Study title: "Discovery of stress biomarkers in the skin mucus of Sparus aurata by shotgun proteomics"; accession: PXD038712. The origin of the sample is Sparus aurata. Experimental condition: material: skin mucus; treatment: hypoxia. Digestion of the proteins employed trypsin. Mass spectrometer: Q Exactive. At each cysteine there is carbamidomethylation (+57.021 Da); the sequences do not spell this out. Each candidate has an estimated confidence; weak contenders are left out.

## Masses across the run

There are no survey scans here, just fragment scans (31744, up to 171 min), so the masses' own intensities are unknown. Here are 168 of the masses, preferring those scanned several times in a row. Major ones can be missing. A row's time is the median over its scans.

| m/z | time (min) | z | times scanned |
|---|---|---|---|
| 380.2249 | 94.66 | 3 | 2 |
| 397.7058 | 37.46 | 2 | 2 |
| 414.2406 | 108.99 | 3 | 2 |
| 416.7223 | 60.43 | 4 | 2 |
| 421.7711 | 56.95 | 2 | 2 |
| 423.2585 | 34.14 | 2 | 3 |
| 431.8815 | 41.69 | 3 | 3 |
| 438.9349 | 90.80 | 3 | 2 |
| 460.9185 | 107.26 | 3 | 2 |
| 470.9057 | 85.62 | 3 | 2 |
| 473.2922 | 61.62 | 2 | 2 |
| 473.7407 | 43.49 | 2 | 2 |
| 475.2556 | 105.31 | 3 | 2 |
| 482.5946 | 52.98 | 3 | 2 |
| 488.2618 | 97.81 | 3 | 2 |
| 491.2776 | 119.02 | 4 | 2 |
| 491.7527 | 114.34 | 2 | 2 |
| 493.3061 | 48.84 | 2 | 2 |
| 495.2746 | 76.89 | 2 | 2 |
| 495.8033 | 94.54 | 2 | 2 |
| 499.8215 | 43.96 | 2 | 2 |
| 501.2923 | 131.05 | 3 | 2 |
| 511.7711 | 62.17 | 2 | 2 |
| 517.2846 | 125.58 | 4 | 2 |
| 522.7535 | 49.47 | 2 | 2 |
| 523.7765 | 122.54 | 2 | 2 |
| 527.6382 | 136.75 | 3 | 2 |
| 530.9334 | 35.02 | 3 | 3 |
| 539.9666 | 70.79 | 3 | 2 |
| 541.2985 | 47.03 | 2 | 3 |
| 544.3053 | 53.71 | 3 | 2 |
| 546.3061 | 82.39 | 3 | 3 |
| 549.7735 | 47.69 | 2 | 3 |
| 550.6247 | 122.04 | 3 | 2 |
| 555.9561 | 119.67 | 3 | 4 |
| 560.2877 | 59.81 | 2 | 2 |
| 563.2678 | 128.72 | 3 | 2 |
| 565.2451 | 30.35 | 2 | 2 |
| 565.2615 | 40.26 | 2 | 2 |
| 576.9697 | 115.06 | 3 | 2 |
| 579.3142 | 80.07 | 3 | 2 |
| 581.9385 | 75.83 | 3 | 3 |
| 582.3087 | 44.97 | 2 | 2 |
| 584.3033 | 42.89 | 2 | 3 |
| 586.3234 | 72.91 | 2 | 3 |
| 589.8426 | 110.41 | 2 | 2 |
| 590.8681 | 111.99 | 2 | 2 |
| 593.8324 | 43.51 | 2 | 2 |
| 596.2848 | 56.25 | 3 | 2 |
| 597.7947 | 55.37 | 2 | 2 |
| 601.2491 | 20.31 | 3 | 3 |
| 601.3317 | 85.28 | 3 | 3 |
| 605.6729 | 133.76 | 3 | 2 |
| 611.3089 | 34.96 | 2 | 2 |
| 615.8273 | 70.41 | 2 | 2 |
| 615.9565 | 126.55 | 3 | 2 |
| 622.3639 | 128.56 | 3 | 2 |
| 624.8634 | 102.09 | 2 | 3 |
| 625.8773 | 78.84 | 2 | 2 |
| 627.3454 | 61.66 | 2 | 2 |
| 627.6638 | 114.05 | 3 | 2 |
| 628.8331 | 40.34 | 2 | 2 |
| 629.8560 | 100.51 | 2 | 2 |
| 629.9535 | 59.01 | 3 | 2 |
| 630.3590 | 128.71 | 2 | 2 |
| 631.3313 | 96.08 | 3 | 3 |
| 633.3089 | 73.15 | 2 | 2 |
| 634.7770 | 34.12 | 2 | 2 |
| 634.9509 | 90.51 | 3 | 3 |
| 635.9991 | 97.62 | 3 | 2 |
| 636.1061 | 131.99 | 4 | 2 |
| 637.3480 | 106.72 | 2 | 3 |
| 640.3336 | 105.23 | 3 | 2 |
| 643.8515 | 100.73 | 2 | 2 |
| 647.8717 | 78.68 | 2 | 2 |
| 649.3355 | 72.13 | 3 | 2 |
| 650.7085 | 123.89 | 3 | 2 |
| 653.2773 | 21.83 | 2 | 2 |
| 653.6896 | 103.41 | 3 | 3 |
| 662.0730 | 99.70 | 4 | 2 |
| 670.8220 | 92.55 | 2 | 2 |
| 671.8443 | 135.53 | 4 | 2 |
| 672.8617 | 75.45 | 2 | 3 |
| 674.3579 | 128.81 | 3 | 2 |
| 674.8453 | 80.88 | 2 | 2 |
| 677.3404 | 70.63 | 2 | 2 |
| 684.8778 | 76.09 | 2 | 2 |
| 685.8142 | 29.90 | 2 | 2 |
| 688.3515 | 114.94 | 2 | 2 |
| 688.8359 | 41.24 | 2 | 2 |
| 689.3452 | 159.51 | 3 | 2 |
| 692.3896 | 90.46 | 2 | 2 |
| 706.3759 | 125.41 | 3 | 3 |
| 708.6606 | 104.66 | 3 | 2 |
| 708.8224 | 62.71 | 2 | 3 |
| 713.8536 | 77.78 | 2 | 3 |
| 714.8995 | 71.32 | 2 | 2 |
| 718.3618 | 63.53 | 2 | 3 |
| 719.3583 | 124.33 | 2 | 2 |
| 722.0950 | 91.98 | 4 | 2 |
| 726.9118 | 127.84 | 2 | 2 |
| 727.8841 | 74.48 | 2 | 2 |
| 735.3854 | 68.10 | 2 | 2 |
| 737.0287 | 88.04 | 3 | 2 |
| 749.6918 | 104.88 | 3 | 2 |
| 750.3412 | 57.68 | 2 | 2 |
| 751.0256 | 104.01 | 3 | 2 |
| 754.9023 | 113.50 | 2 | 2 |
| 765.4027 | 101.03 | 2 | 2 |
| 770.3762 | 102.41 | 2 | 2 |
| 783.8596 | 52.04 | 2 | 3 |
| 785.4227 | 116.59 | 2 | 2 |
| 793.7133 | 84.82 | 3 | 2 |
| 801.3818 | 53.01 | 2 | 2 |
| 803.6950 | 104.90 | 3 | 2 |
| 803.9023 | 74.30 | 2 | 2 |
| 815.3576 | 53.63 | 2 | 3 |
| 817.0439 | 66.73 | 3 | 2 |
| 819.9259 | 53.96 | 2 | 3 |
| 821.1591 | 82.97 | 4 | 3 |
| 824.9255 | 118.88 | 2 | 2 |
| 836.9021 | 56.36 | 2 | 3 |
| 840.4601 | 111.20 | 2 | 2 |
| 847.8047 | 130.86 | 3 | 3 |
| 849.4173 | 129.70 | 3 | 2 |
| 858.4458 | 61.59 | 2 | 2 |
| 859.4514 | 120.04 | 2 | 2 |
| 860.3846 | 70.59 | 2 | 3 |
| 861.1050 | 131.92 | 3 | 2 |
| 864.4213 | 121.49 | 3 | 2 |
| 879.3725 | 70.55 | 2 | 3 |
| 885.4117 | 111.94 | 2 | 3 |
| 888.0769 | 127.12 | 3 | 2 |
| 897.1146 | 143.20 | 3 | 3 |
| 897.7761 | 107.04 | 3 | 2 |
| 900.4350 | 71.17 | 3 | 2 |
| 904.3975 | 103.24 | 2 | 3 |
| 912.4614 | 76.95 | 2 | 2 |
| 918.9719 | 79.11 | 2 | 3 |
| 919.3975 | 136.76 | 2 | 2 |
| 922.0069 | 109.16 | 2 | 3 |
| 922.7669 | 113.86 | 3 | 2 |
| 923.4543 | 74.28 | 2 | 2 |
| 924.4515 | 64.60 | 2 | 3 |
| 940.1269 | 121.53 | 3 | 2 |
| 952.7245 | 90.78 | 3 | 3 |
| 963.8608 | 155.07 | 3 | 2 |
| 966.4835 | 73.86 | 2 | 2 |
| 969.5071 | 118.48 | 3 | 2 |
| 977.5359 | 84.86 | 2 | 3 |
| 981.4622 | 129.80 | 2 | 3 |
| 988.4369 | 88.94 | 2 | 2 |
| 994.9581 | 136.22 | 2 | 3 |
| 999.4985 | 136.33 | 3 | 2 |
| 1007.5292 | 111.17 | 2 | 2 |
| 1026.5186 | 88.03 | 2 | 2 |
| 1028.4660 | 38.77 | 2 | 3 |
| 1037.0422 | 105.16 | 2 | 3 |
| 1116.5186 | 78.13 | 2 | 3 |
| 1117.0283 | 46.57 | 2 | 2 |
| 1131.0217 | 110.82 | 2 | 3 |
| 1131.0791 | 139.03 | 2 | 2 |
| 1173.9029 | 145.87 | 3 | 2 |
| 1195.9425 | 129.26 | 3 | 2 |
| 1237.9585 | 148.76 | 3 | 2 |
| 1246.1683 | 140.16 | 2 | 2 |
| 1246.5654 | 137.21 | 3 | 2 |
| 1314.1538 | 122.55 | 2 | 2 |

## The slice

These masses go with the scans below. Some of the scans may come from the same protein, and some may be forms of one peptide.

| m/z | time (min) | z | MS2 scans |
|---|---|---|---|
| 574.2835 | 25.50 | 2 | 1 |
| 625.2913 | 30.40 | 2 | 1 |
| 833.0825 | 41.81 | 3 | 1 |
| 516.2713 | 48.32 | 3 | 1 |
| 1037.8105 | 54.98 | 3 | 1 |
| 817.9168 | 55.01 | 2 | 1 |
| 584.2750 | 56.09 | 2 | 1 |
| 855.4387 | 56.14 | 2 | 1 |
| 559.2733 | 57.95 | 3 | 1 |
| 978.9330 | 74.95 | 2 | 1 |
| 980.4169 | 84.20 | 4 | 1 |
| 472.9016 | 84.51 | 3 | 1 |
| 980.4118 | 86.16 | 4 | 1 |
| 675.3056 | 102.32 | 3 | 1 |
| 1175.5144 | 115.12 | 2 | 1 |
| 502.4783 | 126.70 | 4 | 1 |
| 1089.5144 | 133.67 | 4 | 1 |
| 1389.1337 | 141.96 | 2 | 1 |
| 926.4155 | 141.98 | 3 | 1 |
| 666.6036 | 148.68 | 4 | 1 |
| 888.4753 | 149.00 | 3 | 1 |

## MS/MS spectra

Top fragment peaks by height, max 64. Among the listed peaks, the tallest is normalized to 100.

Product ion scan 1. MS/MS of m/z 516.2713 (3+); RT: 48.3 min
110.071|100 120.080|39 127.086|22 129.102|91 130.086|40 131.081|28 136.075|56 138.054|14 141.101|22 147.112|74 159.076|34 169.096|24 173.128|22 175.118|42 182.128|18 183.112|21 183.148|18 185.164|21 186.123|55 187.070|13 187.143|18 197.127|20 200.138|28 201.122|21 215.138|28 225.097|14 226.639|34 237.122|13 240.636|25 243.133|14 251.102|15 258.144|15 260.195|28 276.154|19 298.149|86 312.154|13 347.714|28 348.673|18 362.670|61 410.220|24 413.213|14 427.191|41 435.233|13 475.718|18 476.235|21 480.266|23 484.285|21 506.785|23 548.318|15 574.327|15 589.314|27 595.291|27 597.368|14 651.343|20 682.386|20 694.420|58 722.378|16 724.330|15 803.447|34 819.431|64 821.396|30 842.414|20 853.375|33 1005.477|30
Annotated peaks: 147.112 y1, 260.195 y2, 484.285 y4, 597.368 y5, 694.420 y6, 347.714 y6^2+, 480.266 b4, 240.636 b4^2+, 595.291 b5, 298.149 b5^2+, 724.330 b6, 362.670 b6^2+, 853.375 b7, 427.191 b7^2+, 475.718 b8^2+, 129.102 y1-18, 130.086 y1-17, 435.233 PLSH internal, 548.318 PLSHL internal, 110.071 imm(H)
Top hit: SRVHDEEPLSHLK (very strong)
Probably co-isolated: ASGETVYCGLVHEK, 3+, precursor 517.25. Ions: 159.076 b2, 276.154 y2, 413.213 y3, 682.386 y6, 842.414 y7, 1005.477 y8

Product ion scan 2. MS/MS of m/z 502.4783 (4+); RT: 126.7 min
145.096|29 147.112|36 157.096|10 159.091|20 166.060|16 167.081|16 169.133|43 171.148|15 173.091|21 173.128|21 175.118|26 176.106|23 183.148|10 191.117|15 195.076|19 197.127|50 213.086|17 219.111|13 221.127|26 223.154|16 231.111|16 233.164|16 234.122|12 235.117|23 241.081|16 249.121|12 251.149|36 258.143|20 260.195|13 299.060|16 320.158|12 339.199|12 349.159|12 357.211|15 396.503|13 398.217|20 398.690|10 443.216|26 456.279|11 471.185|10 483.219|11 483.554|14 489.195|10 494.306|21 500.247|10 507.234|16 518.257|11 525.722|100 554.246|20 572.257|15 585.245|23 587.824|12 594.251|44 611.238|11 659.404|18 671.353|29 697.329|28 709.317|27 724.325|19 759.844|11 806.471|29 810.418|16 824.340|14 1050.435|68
Annotated peaks: 175.118 y1, 443.216 y3, 572.257 y4, 709.317 y5, 824.340 y6, 1050.435 y8, 525.722 y8^2+, 594.251 y9^2+, 396.503 y9^3+, 724.325 y11^2+, 483.219 y11^3+, 759.844 y12^2+, 241.081 b2, 489.195 b4, 554.246 y4-18, 585.245 y9-18^2+, 471.185 b4-18, 213.086 a2, 320.158 FTA internal, 398.217 FLH internal, 483.554 y11^3+ 13C
Top hit: (-17.03)-QEFTAFLHPEDHEHMR (very strong)

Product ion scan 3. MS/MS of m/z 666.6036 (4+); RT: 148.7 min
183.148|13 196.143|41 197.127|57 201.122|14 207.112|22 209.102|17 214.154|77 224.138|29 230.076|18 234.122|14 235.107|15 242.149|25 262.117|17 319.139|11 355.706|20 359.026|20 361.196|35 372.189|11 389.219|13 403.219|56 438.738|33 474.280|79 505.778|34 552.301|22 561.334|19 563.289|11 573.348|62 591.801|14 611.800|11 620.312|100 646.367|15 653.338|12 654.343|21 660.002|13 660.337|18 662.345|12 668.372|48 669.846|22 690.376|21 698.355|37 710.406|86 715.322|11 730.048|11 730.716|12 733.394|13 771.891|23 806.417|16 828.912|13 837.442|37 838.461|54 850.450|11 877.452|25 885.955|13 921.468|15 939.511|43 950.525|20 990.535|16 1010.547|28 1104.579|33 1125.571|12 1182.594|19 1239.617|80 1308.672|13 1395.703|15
Annotated peaks: 361.196 y2, 474.280 y3, 573.348 y4, 710.406 y5, 355.706 y5^2+, 838.461 y6, 939.511 y7, 1010.547 y8, 505.778 y8^2+, 1125.571 y9, 563.289 y9^2+, 1182.594 y10, 591.801 y10^2+, 1239.617 y11, 620.312 y11^2+, 669.846 y12^2+, 1395.703 y13, 698.355 y13^2+, 771.891 y14^2+, 828.912 y15^2+, 660.002 y18^3+, 730.048 y20^3+, 242.149 b2, 389.219 b3, 611.800 y11-17^2+, 224.138 b2-18, 372.189 b3-17, 668.372 b6-18, 806.417 b7-17, 403.219 b7-18^2+, 877.452 b8-17, 438.738 b8-18^2+, 990.535 b9-17, 1104.579 b10-17, 552.301 b10-18^2+, 1308.672 b12-17, 654.343 b12-18^2+, 214.154 a2, 662.345 precursor-17^4+, 207.112 FS-28 internal, 209.102 HA internal, 230.076 GGD internal, 234.122 NF-28 internal, 235.107 FS internal, 262.117 NF internal, 319.139 NFG internal, 646.367 PLHALN internal, 660.337 y18^3+ 13C
Top hit: QLFSPLHALNFGVGGDATQHVLWR (very strong)

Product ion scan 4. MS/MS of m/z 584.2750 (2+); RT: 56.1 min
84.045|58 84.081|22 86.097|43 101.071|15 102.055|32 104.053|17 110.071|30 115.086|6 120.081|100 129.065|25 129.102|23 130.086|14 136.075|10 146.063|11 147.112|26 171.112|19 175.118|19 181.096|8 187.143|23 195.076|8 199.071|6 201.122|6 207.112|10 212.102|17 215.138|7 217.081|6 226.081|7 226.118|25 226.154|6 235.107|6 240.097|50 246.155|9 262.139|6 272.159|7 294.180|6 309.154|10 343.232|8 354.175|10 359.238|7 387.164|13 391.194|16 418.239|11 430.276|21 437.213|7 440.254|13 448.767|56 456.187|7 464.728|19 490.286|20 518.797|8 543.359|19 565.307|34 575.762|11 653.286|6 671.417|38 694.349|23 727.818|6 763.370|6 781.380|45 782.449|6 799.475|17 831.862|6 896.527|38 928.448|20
Annotated peaks: 147.112 y1, 262.139 y2, 418.239 y3, 565.307 y4, 694.349 y5, 781.380 y6, 391.194 y6^2+, 928.448 y7, 464.728 y7^2+, 240.097 b2, 387.164 b3, 129.102 y1-18, 130.086 y1-17, 763.370 y6-18, 456.187 b4-18, 84.045 a1, 212.102 a2, 575.762 precursor-17^2+, 199.071 SE-18 internal, 207.112 FS-28 internal, 217.081 SE internal, 235.107 FS internal, 84.081 imm(K-17), 101.071 imm(Q), 102.055 imm(E), 120.081 imm(F)
Top hit: (-17.03)-QQFSEFRDK (very strong)

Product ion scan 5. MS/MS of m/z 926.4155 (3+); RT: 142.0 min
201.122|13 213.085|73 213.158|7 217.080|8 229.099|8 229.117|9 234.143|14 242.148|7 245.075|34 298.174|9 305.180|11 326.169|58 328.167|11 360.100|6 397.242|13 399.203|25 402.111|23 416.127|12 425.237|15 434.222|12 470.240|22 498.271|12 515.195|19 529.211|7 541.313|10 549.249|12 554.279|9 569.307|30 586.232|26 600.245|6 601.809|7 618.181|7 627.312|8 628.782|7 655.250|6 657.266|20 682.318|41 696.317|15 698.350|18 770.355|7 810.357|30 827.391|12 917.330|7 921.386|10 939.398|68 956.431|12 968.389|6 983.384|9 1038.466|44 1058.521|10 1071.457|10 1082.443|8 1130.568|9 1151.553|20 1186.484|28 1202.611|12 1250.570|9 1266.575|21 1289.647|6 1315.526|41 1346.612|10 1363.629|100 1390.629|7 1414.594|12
Annotated peaks: 234.143 y2, 305.180 y3, 434.222 y4, 549.249 y5, 696.317 y6, 810.357 y7, 939.398 y8, 1038.466 y9, 1151.553 y10, 1266.575 y11, 1363.629 y12, 682.318 y12^2+, 399.203 b4, 470.240 b5, 569.307 b6, 698.350 b7, 827.391 b8, 956.431 b9, 1071.457 b10, 1186.484 b11, 1315.526 b12, 1414.594 b13, 921.386 y8-18, 1346.612 y12-17, 541.313 a6, 201.122 VE-28 internal, 213.085 PD internal, 213.158 LV internal, 217.080 ED-28 internal, 229.099 PM internal, 229.117 VE internal, 245.075 ED internal, 326.169 EVP internal, 328.167 PMV internal, 360.100 EDD internal, 425.237 VPDL internal, 498.271 PMVAV internal, 554.279 PDLVE internal, 627.312 PMVAVE internal
Top hit: APMVAVEEEDDEVPDLVENFDEASK (very strong)

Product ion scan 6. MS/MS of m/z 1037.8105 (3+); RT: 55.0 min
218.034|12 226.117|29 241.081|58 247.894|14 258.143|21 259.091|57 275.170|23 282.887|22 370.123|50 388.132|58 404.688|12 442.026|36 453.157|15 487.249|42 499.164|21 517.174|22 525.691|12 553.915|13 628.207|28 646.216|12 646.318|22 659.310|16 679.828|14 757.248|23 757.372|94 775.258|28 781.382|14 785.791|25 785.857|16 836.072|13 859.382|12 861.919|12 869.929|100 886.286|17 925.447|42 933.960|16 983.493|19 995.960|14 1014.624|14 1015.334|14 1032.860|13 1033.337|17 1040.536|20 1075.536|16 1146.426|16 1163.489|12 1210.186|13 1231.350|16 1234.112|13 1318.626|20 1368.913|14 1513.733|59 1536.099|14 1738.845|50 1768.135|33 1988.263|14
Annotated peaks: 275.170 y2, 487.249 y4, 659.310 y11^2+, 1513.733 y13, 757.372 y13^2+, 1738.845 y15, 869.929 y15^2+, 933.960 y16^2+, 983.493 y17^2+, 259.091 b2, 388.132 b3, 517.174 b4, 646.216 b5, 775.258 b6, 1033.337 b8, 1146.426 b9, 258.143 y2-17, 925.447 y16-17^2+, 241.081 b2-18, 370.123 b3-18, 499.164 b4-18, 628.207 b5-18, 757.248 b6-18, 886.286 b7-18, 1015.334 b8-18, 226.117 QP internal
Top hit: EEEEEEEEIVQPQPVNETQTEKPDQK (very strong)

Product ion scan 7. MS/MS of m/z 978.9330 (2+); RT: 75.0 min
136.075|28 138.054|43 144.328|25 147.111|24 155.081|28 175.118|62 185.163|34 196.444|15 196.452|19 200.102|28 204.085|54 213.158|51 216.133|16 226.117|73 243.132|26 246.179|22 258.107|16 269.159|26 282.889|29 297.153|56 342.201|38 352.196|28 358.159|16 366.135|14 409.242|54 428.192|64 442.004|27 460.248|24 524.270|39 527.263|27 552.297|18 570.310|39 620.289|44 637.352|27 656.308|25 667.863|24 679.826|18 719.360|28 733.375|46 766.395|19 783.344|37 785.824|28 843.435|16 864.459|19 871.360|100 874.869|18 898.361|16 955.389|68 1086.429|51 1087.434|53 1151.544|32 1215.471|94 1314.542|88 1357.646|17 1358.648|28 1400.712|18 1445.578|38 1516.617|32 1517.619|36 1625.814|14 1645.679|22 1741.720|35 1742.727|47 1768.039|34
Annotated peaks: 175.118 y1, 460.248 y4, 783.344 y6, 898.361 y7, 955.389 y8, 1086.429 y9, 1215.471 y10, 1314.542 y11, 1445.578 y12, 1516.617 y13, 1741.720 y16, 871.360 y16^2+, 216.133 b2, 785.824 y14-17^2+, 352.196 b4-18, 200.102 GAA internal, 226.117 PGA internal, 297.153 PGAA internal, 428.192 PGAAM internal, 527.263 PGAAMV internal, 136.075 imm(Y), 1087.434 y9 13C, 1517.619 y13 13C, 1742.727 y16 13C
Top hit: SKPGAAMVEMGDCYAVDR (very strong)

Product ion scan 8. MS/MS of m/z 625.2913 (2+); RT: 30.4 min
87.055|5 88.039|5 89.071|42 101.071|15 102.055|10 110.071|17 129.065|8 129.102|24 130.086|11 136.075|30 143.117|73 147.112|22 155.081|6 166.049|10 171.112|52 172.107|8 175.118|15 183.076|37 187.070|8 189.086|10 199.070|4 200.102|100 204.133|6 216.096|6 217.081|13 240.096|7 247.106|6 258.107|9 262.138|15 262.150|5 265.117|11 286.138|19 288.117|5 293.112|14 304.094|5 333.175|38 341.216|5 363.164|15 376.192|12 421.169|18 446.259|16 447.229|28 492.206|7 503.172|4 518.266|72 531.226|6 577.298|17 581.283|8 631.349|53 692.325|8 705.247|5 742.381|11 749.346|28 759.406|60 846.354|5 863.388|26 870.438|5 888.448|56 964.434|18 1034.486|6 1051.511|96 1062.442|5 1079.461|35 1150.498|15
Annotated peaks: 147.112 y1, 262.138 y2, 333.175 y3, 446.259 y4, 577.298 y5, 692.325 y6, 749.346 y7, 863.388 y8, 964.434 y9, 1079.461 y10, 1150.498 y11, 171.112 b2, 286.138 b3, 129.102 y1-18, 130.086 y1-17, 846.354 y8-17, 1062.442 y10-17, 531.226 y10-18^2+, 143.117 a2, 288.117 ADT internal, 304.094 GDM internal, 87.055 imm(N), 88.039 imm(D)
Top hit: VADTNGDMIADK (very strong)
Probably co-isolated: AQYEQIAANSR, 2+, precursor 625.81. Ions: 175.118 y1, 200.102 b2, 262.150 y2, 363.164 b3, 376.192 y3, 447.229 y4, 492.206 b4, 518.266 y5, 631.349 y6, 759.406 y7, 888.448 y8, 1051.511 y9

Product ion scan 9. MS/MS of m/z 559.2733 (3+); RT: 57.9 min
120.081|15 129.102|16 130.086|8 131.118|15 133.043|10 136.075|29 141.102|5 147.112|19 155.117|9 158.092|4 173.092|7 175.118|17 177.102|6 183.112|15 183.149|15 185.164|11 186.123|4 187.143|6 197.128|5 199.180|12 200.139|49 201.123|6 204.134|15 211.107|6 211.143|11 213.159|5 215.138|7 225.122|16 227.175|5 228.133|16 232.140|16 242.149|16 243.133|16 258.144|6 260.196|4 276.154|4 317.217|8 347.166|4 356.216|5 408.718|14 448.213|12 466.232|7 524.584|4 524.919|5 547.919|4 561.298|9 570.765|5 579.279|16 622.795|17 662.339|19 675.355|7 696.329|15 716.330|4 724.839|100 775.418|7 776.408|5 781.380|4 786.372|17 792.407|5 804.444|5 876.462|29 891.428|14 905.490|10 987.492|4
Annotated peaks: 175.118 y1, 408.718 y6^2+, 466.232 y7^2+, 579.279 y9^2+, 622.795 y10^2+, 696.329 y11^2+, 724.839 y12^2+, 781.380 y13^2+, 228.133 b2, 158.092 y1-17, 570.765 y9-17^2+, 716.330 y12-17^2+, 211.107 b2-17, 200.139 a2, 120.081 imm(F)
Top hit: NLGFSPEDREENIR (very strong)

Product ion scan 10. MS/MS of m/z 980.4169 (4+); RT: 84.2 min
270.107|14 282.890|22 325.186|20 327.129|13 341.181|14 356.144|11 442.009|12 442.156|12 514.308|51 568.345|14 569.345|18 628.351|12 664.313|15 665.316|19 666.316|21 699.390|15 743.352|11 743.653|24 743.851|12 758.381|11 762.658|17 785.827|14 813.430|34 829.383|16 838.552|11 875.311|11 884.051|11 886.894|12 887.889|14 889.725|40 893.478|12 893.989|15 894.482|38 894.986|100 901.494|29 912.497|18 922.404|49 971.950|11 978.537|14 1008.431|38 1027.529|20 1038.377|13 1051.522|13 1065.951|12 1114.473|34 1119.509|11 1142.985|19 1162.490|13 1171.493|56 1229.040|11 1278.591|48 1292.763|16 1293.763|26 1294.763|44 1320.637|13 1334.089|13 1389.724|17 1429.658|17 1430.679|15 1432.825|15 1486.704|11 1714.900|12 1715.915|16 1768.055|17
Annotated peaks: 514.308 y4, 628.351 y5, 699.390 y6, 813.430 y7, 912.497 y8, 1027.529 y9, 1429.658 y13, 1486.704 y14, 743.851 y14^2+, 829.383 y16^2+, 886.894 y17^2+, 922.404 y18^2+, 1008.431 y20^2+, 1065.951 y21^2+, 1114.473 y22^2+, 1142.985 y23^2+, 1171.493 y24^2+, 875.311 b7, 1038.377 b8, 1162.490 y24-18^2+, 270.107 GPD internal, 325.186 PNL internal, 327.129 GGPD internal
Top hit: NDQDTWDYTNPNLGGPDGDADGNGSN(+0.98)AEDVNANPNKR (weak) or NDQDTWDYTNPNLGGPDGDADGN(+0.98)GSNAEDVNANPNKR (weak)
The doubt is over which residue is modified.

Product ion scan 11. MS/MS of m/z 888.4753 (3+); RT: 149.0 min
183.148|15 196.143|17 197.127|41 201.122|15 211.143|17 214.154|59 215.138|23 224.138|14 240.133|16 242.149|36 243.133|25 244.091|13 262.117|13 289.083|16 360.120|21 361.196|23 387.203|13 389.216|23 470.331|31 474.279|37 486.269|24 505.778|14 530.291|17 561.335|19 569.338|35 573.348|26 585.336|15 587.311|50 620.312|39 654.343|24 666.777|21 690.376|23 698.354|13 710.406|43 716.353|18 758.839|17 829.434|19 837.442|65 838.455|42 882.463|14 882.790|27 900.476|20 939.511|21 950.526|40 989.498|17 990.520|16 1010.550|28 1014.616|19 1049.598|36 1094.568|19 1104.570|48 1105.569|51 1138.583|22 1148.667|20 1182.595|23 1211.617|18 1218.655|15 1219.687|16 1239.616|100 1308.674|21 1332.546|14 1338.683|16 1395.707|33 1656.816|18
Same neutral mass as scan 3, in a different charge state and at about the same time. Shared peaks include that scan's y7, y8, y8^2+, y10, y11, y11^2+, y13 and y13^2+.
Annotated peaks: 361.196 y2, 474.279 y3, 573.348 y4, 710.406 y5, 939.511 y7, 1010.550 y8, 505.778 y8^2+, 1182.595 y10, 1239.616 y11, 620.312 y11^2+, 1338.683 y12, 1395.707 y13, 698.354 y13^2+, 1656.816 y15, 989.498 y18^2+, 1094.568 y20^2+, 1211.617 y22^2+, 242.149 b2, 389.216 b3, 224.138 b2-18, 1104.570 b10-17, 1308.674 b12-17, 654.343 b12-18^2+, 214.154 a2, 882.463 precursor-18^3+, 882.790 precursor-17^3+, 183.148 PL-28 internal, 211.143 PL internal, 244.091 GDA internal, 262.117 NF internal, 1105.569 b10-17 13C
Top hit: QLFSPLHALNFGVGGDATQHVLWR (strong)

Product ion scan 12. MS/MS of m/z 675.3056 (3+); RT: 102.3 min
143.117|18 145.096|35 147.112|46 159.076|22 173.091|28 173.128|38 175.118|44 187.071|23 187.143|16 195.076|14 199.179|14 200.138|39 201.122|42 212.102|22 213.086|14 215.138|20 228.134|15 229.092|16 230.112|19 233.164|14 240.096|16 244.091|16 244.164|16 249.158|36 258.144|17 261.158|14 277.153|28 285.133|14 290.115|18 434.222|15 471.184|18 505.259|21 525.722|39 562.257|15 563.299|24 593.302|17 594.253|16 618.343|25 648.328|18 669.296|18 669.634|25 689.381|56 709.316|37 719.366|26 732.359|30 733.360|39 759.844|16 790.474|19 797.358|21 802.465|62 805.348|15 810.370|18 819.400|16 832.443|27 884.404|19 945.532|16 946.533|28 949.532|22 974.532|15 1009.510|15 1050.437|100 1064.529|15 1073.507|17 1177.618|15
Compared with scan 2, the neutral mass is about 17.01 Da heavier. Recurring here: that scan's y1, y5, y8, y8^2+, y9^2+ and y12^2+.
Annotated peaks: 175.118 y1, 709.316 y5, 1050.437 y8, 525.722 y8^2+, 594.253 y9^2+, 759.844 y12^2+, 810.370 y13^2+, 240.096 b2-18, 819.400 b7-18, 230.112 a2, 669.296 precursor-18^3+, 669.634 precursor-17^3+
Top hit: QEFTAFLHPEDHEHMR (strong)

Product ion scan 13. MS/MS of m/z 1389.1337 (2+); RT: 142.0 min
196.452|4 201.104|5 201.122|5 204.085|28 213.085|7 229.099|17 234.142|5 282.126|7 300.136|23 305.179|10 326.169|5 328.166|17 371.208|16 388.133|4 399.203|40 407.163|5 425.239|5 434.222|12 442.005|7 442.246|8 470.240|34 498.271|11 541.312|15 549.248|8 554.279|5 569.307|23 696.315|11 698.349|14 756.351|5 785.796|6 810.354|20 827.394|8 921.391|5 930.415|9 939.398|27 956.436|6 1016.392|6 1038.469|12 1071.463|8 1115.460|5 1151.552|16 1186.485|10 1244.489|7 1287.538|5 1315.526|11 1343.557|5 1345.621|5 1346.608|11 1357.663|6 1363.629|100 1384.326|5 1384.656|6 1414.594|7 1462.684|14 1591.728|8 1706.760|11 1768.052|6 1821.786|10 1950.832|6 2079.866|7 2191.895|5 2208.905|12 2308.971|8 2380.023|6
The same neutral mass as scan 5, in a different charge state and at about the same time. Shared peaks include that scan's y4, y5, y6, y7, y8, y9, y10 and y12.
Annotated peaks: 234.142 y2, 305.179 y3, 434.222 y4, 549.248 y5, 696.315 y6, 810.354 y7, 939.398 y8, 1038.469 y9, 1151.552 y10, 1363.629 y12, 1462.684 y13, 1591.728 y14, 1706.760 y15, 1821.786 y16, 1950.832 y17, 2079.866 y18, 2208.905 y19, 300.136 b3, 399.203 b4, 470.240 b5, 569.307 b6, 698.349 b7, 827.394 b8, 956.436 b9, 1071.463 b10, 1186.485 b11, 1315.526 b12, 1414.594 b13, 921.391 y8-18, 1345.621 y12-18, 1346.608 y12-17, 2191.895 y19-17, 282.126 b3-18, 371.208 a4, 442.246 a5, 541.312 a6, 1287.538 a12, 201.104 PM-28 internal, 213.085 PD internal, 229.099 PM internal, 326.169 EVP internal, 328.166 PMV internal, 388.133 EEE internal, 425.239 VPDL internal, 498.271 PMVAV internal, 554.279 PDLVE internal
Top hit: APMVAVEEEDDEVPDLVENFDEASK (strong)

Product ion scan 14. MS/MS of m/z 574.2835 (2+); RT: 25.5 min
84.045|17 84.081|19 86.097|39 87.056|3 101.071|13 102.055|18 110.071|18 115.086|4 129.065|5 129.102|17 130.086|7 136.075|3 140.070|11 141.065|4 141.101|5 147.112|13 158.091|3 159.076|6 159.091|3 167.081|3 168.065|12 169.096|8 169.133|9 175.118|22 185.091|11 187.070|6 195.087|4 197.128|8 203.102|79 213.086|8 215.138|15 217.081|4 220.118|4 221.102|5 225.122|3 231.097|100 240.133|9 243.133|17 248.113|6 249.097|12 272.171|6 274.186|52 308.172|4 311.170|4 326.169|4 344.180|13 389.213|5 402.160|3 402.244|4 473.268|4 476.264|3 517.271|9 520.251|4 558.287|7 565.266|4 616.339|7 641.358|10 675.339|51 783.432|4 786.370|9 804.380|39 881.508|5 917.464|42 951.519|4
Annotated peaks: 175.118 y1, 274.186 y2, 389.213 y3, 517.271 y4, 675.339 y6, 804.380 y7, 917.464 y8, 231.097 b2, 344.180 b3, 158.091 y1-17, 786.370 y7-18, 213.086 b2-18, 326.169 b3-18, 203.102 a2, 141.065 TG-18 internal, 159.076 TG internal, 215.138 EL-28 internal, 225.122 EL-18 internal, 243.133 EL internal, 402.160 TGQD internal, 84.045 imm(E-18), 86.097 imm(L/I), 101.071 imm(Q), 102.055 imm(E)
Top hit: TELETGQDVR (very strong)

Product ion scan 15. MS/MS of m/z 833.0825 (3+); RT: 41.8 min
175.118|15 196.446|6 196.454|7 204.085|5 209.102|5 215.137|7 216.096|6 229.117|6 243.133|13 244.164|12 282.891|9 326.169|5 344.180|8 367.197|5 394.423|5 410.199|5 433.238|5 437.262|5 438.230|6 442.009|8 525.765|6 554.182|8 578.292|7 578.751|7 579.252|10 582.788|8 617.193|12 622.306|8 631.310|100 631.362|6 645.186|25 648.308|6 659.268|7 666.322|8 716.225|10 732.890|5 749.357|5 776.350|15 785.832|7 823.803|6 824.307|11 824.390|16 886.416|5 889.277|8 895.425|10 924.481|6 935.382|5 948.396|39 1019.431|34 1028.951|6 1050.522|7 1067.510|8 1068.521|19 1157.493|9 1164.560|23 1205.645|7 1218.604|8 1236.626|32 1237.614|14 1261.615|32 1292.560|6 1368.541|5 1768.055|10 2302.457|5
Annotated peaks: 175.118 y1, 666.322 y6, 824.390 y8, 895.425 y9, 1067.510 y11, 1164.560 y12, 582.788 y12^2+, 1261.615 y13, 631.310 y13^2+, 924.481 b10, 1068.521 b12, 1236.626 b14, 648.308 y6-18, 622.306 y13-18^2+, 367.197 b4-17, 1050.522 b12-18, 525.765 b12-18^2+, 1218.604 b14-18, 216.096 AGS internal, 410.199 PPAGS internal, 438.230 PPTAA internal
Top hit: KPTGSTSPPAGSPAPPTAASASTATMR (strong)

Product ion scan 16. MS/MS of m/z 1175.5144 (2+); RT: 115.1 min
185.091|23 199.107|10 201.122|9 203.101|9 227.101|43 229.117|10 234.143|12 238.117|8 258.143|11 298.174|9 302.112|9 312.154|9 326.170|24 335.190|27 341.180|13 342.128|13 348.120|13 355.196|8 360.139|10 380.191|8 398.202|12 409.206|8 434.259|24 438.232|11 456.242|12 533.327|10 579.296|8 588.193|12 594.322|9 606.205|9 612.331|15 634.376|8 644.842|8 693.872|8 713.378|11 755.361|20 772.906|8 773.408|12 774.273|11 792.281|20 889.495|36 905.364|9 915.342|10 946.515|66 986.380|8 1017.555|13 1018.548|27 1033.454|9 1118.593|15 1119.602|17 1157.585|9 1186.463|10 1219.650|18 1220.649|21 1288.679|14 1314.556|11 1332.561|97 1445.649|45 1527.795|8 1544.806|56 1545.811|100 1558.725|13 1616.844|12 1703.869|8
Annotated peaks: 755.361 y7, 1033.454 y9, 1332.561 y12, 1445.649 y13, 1558.725 y14, 360.139 b3, 606.205 b5, 792.281 b6, 905.364 b7, 201.122 y2-17, 1314.556 y12-18, 342.128 b3-18, 588.193 b5-18, 774.273 b6-18, 298.174 LPS internal, 348.120 TMD internal
Top hit: EETMDWILPSDYDHAEAEAK (strong)

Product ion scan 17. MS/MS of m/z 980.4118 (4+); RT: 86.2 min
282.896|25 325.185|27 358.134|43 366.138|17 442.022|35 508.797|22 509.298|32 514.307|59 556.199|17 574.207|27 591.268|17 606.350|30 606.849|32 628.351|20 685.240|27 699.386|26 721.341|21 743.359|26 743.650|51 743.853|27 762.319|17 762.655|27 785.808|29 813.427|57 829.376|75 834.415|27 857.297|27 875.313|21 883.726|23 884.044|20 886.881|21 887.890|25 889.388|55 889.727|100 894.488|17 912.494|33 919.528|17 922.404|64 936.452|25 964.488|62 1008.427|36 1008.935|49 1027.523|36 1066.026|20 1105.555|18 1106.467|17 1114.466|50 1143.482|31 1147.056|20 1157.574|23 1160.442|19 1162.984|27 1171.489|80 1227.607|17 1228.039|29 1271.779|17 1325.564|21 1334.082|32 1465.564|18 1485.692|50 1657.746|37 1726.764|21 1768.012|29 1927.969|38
Annotated peaks: 514.307 y4, 628.351 y5, 699.386 y6, 813.427 y7, 912.494 y8, 1027.523 y9, 1227.607 y11, 1485.692 y14, 743.359 y14^2+, 1657.746 y16, 829.376 y16^2+, 886.881 y17^2+, 922.404 y18^2+, 1008.427 y20^2+, 1114.466 y22^2+, 762.319 y23^3+, 1171.489 y24^2+, 1228.039 y25^2+, 889.388 y27^3+, 358.134 b3, 574.207 b5, 875.313 b7, 1162.984 y24-17^2+, 556.199 b5-18, 857.297 b7-18, 325.185 PNL internal, 762.655 y23^3+ 13C, 889.727 y27^3+ 13C, 1008.935 y20^2+ 13C
Top hit: NDQDTWDYTNPNLGGPDGDADGN(+0.98)GSNAEDVNANPNKR (strong)

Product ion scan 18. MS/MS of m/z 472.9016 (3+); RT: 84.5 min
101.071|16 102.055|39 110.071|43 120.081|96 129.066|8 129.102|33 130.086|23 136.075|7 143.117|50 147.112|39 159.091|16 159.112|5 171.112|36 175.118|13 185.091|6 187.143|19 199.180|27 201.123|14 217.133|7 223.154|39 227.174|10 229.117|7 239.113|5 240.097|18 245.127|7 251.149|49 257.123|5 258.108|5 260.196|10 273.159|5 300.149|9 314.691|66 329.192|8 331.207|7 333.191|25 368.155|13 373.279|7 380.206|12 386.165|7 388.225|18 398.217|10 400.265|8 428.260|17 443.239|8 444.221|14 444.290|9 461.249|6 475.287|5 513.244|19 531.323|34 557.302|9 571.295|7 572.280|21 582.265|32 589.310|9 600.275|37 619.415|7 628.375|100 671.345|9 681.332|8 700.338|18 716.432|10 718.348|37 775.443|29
Annotated peaks: 147.112 y1, 333.191 y2, 461.249 y3, 589.310 y4, 718.348 y5, 251.149 b2, 398.217 b3, 513.244 b4, 257.123 b4^2+, 600.275 b5, 129.102 y1-18, 130.086 y1-17, 443.239 y3-18, 444.221 y3-17, 571.295 y4-18, 572.280 y4-17, 700.338 y5-18, 380.206 b3-18, 582.265 b5-18, 681.332 b6-18, 223.154 a2, 201.123 VE-28 internal, 229.117 VE internal, 240.097 EQ-18 internal, 258.108 EQ internal, 368.155 EQQ-18 internal, 386.165 EQQ internal, 101.071 imm(Q), 102.055 imm(E), 110.071 imm(H), 120.081 imm(F), 159.091 imm(W)
Top hit: HIFDSVEQQWK (very strong)

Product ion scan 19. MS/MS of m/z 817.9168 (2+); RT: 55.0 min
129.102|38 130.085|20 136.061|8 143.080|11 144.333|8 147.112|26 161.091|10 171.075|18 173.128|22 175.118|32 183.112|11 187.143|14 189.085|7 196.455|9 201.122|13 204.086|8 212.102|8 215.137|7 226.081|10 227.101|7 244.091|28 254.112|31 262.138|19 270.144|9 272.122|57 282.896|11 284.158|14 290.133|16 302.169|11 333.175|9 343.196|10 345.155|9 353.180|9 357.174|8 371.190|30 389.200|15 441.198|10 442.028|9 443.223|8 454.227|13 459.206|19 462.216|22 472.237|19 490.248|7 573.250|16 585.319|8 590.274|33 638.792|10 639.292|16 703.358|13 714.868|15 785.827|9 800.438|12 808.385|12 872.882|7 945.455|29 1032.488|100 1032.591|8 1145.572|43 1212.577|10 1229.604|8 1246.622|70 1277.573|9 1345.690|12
Annotated peaks: 147.112 y1, 262.138 y2, 333.175 y3, 462.216 y4, 590.274 y5, 703.358 y6, 945.455 y8, 1032.488 y9, 1145.572 y10, 1246.622 y11, 1345.690 y12, 189.085 b2, 290.133 b3, 389.200 b4, 490.248 b5, 129.102 y1-18, 130.085 y1-17, 573.250 y5-17, 1229.604 y11-17, 714.868 y13-18^2+, 171.075 b2-18, 272.122 b3-18, 371.190 b4-18, 472.237 b5-18, 585.319 b6-18, 161.091 a2, 173.128 TV-28 internal, 183.112 TV-18 internal, 187.143 TL-28 internal, 201.122 TV internal, 215.137 TL internal, 284.158 TVT-18 internal, 302.169 TVT internal, 443.223 LSNQ internal
Top hit: TSTVTLSNQIQEADK (very strong)

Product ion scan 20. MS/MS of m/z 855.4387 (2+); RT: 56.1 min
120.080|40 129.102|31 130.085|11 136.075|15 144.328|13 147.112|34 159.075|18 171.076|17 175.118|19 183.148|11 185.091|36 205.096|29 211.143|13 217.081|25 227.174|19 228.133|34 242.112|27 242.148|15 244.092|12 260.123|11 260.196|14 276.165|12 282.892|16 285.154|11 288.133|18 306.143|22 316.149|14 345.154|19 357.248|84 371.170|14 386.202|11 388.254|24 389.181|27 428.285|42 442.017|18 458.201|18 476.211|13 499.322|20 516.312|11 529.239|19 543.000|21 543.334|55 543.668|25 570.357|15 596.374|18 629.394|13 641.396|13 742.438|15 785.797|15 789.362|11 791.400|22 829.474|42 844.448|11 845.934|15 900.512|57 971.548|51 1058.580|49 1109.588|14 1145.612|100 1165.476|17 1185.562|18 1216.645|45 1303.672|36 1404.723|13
Annotated peaks: 147.112 y1, 260.196 y2, 357.248 y3, 428.285 y4, 499.322 y5, 570.357 y6, 641.396 y7, 742.438 y8, 829.474 y9, 900.512 y10, 971.548 y11, 1058.580 y12, 1145.612 y13, 1216.645 y14, 1303.672 y15, 1404.723 y16, 205.096 b2, 306.143 b3, 129.102 y1-18, 130.085 y1-17, 288.133 b3-18, 389.181 b4-18, 476.211 b5-18, 159.075 GT internal, 183.148 PI-28 internal, 211.143 PI internal, 242.112 GTT-18 internal, 260.123 GTT internal, 285.154 AAAA internal, 120.080 imm(F)
Top hit: FGTTSASSAASTAAAAPIK (very strong)

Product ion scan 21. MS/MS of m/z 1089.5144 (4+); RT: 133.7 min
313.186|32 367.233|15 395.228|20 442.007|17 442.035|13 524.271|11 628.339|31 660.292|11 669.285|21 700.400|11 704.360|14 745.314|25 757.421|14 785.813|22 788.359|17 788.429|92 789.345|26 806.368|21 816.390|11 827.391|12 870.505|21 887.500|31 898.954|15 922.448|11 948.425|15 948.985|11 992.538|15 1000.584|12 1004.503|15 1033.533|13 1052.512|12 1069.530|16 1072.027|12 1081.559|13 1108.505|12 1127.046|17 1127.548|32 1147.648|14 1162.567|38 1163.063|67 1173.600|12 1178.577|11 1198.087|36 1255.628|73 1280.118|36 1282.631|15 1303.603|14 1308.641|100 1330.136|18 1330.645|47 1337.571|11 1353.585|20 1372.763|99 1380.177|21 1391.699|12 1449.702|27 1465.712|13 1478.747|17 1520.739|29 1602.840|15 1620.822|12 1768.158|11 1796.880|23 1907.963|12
Annotated peaks: 827.391 y7, 1255.628 y11, 1449.702 y13, 1520.739 y14, 1796.880 y16, 898.954 y16^2+, 1069.530 y19^2+, 1127.046 y20^2+, 1162.567 y21^2+, 1198.087 y22^2+, 1330.136 y24^2+, 1465.712 y27^2+, 313.186 b3, 704.360 b6, 948.425 b8, 1337.571 b12, 922.448 y8-18, 395.228 b4-17, 524.271 b5-17, 1127.548 y20^2+ 13C, 1163.063 y21^2+ 13C, 1330.645 y24^2+ 13C
Top hit: QALVEYEDMNGSSTAVTYAADNQVYIAGHPAFINYSTSQK as its M+1 isotope (strong)

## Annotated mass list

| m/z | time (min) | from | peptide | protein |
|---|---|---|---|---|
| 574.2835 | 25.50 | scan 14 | TELETGQDVR | ARPIN |
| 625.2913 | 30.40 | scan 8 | VADTNGDMIADK | CALU |
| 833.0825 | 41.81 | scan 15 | KPTGSTSPPAGSPAPPTAASASTATMR | TSC2 |
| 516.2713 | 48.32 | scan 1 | SRVHDEEPLSHLK | CALU |
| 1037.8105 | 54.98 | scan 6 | EEEEEEEEIVQPQPVNETQTEKPDQK | DYNC1I2 |
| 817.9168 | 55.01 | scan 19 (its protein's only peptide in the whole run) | TSTVTLSNQIQEADK | dok1a (rests on one peptide) |
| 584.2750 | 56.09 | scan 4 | (-17.03)-QQFSEFRDK | CALU |
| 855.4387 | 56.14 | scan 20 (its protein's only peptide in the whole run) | FGTTSASSAASTAAAAPIK | ELOA (rests on one peptide) |
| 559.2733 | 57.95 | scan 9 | NLGFSPEDREENIR | PAPSS1 |
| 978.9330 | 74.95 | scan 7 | SKPGAAMVEMGDCYAVDR | HNRNPL |
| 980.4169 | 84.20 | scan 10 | NDQDTWDYTNPNLGGPDGDADGNGSN(+0.98)AEDVNANPNKR (site uncertain) | HNRNPL |
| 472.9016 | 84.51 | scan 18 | HIFDSVEQQWK | CALU |
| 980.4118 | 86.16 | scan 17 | NDQDTWDYTNPNLGGPDGDADGN(+0.98)GSNAEDVNANPNKR | HNRNPL |
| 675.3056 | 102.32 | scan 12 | QEFTAFLHPEDHEHMR | CALU |
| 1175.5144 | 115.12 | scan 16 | EETMDWILPSDYDHAEAEAK | CALU |
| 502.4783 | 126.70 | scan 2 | (-17.03)-QEFTAFLHPEDHEHMR | CALU |
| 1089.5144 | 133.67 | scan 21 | QALVEYEDMNGSSTAVTYAADNQVYIAGHPAFINYSTSQK as its M+1 isotope | HNRNPL |
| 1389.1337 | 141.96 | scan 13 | APMVAVEEEDDEVPDLVENFDEASK | a variant or close relative of BTF3 |
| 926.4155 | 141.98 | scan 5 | APMVAVEEEDDEVPDLVENFDEASK | a variant or close relative of BTF3 |
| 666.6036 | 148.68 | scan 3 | QLFSPLHALNFGVGGDATQHVLWR | PAFAH1B3 |
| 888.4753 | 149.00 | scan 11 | QLFSPLHALNFGVGGDATQHVLWR | PAFAH1B3 |

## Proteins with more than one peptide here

- Scans 1, 2, 4, 8, 12, 16 and 18: 6 peptides of Calumenin a (CALU, A0A671UDV4). These scans cover residues 26-38, 104-114, 162-189, 235-243 and 252-271 of its 315 residues.
- Scans 7, 10, 17 and 21: 3 peptides of Heterogeneous nuclear ribonucleoprotein L (HNRNPL, A0A671URG9). These scans cover residues 75-114, 214-250 and 353-370 of its 552 residues.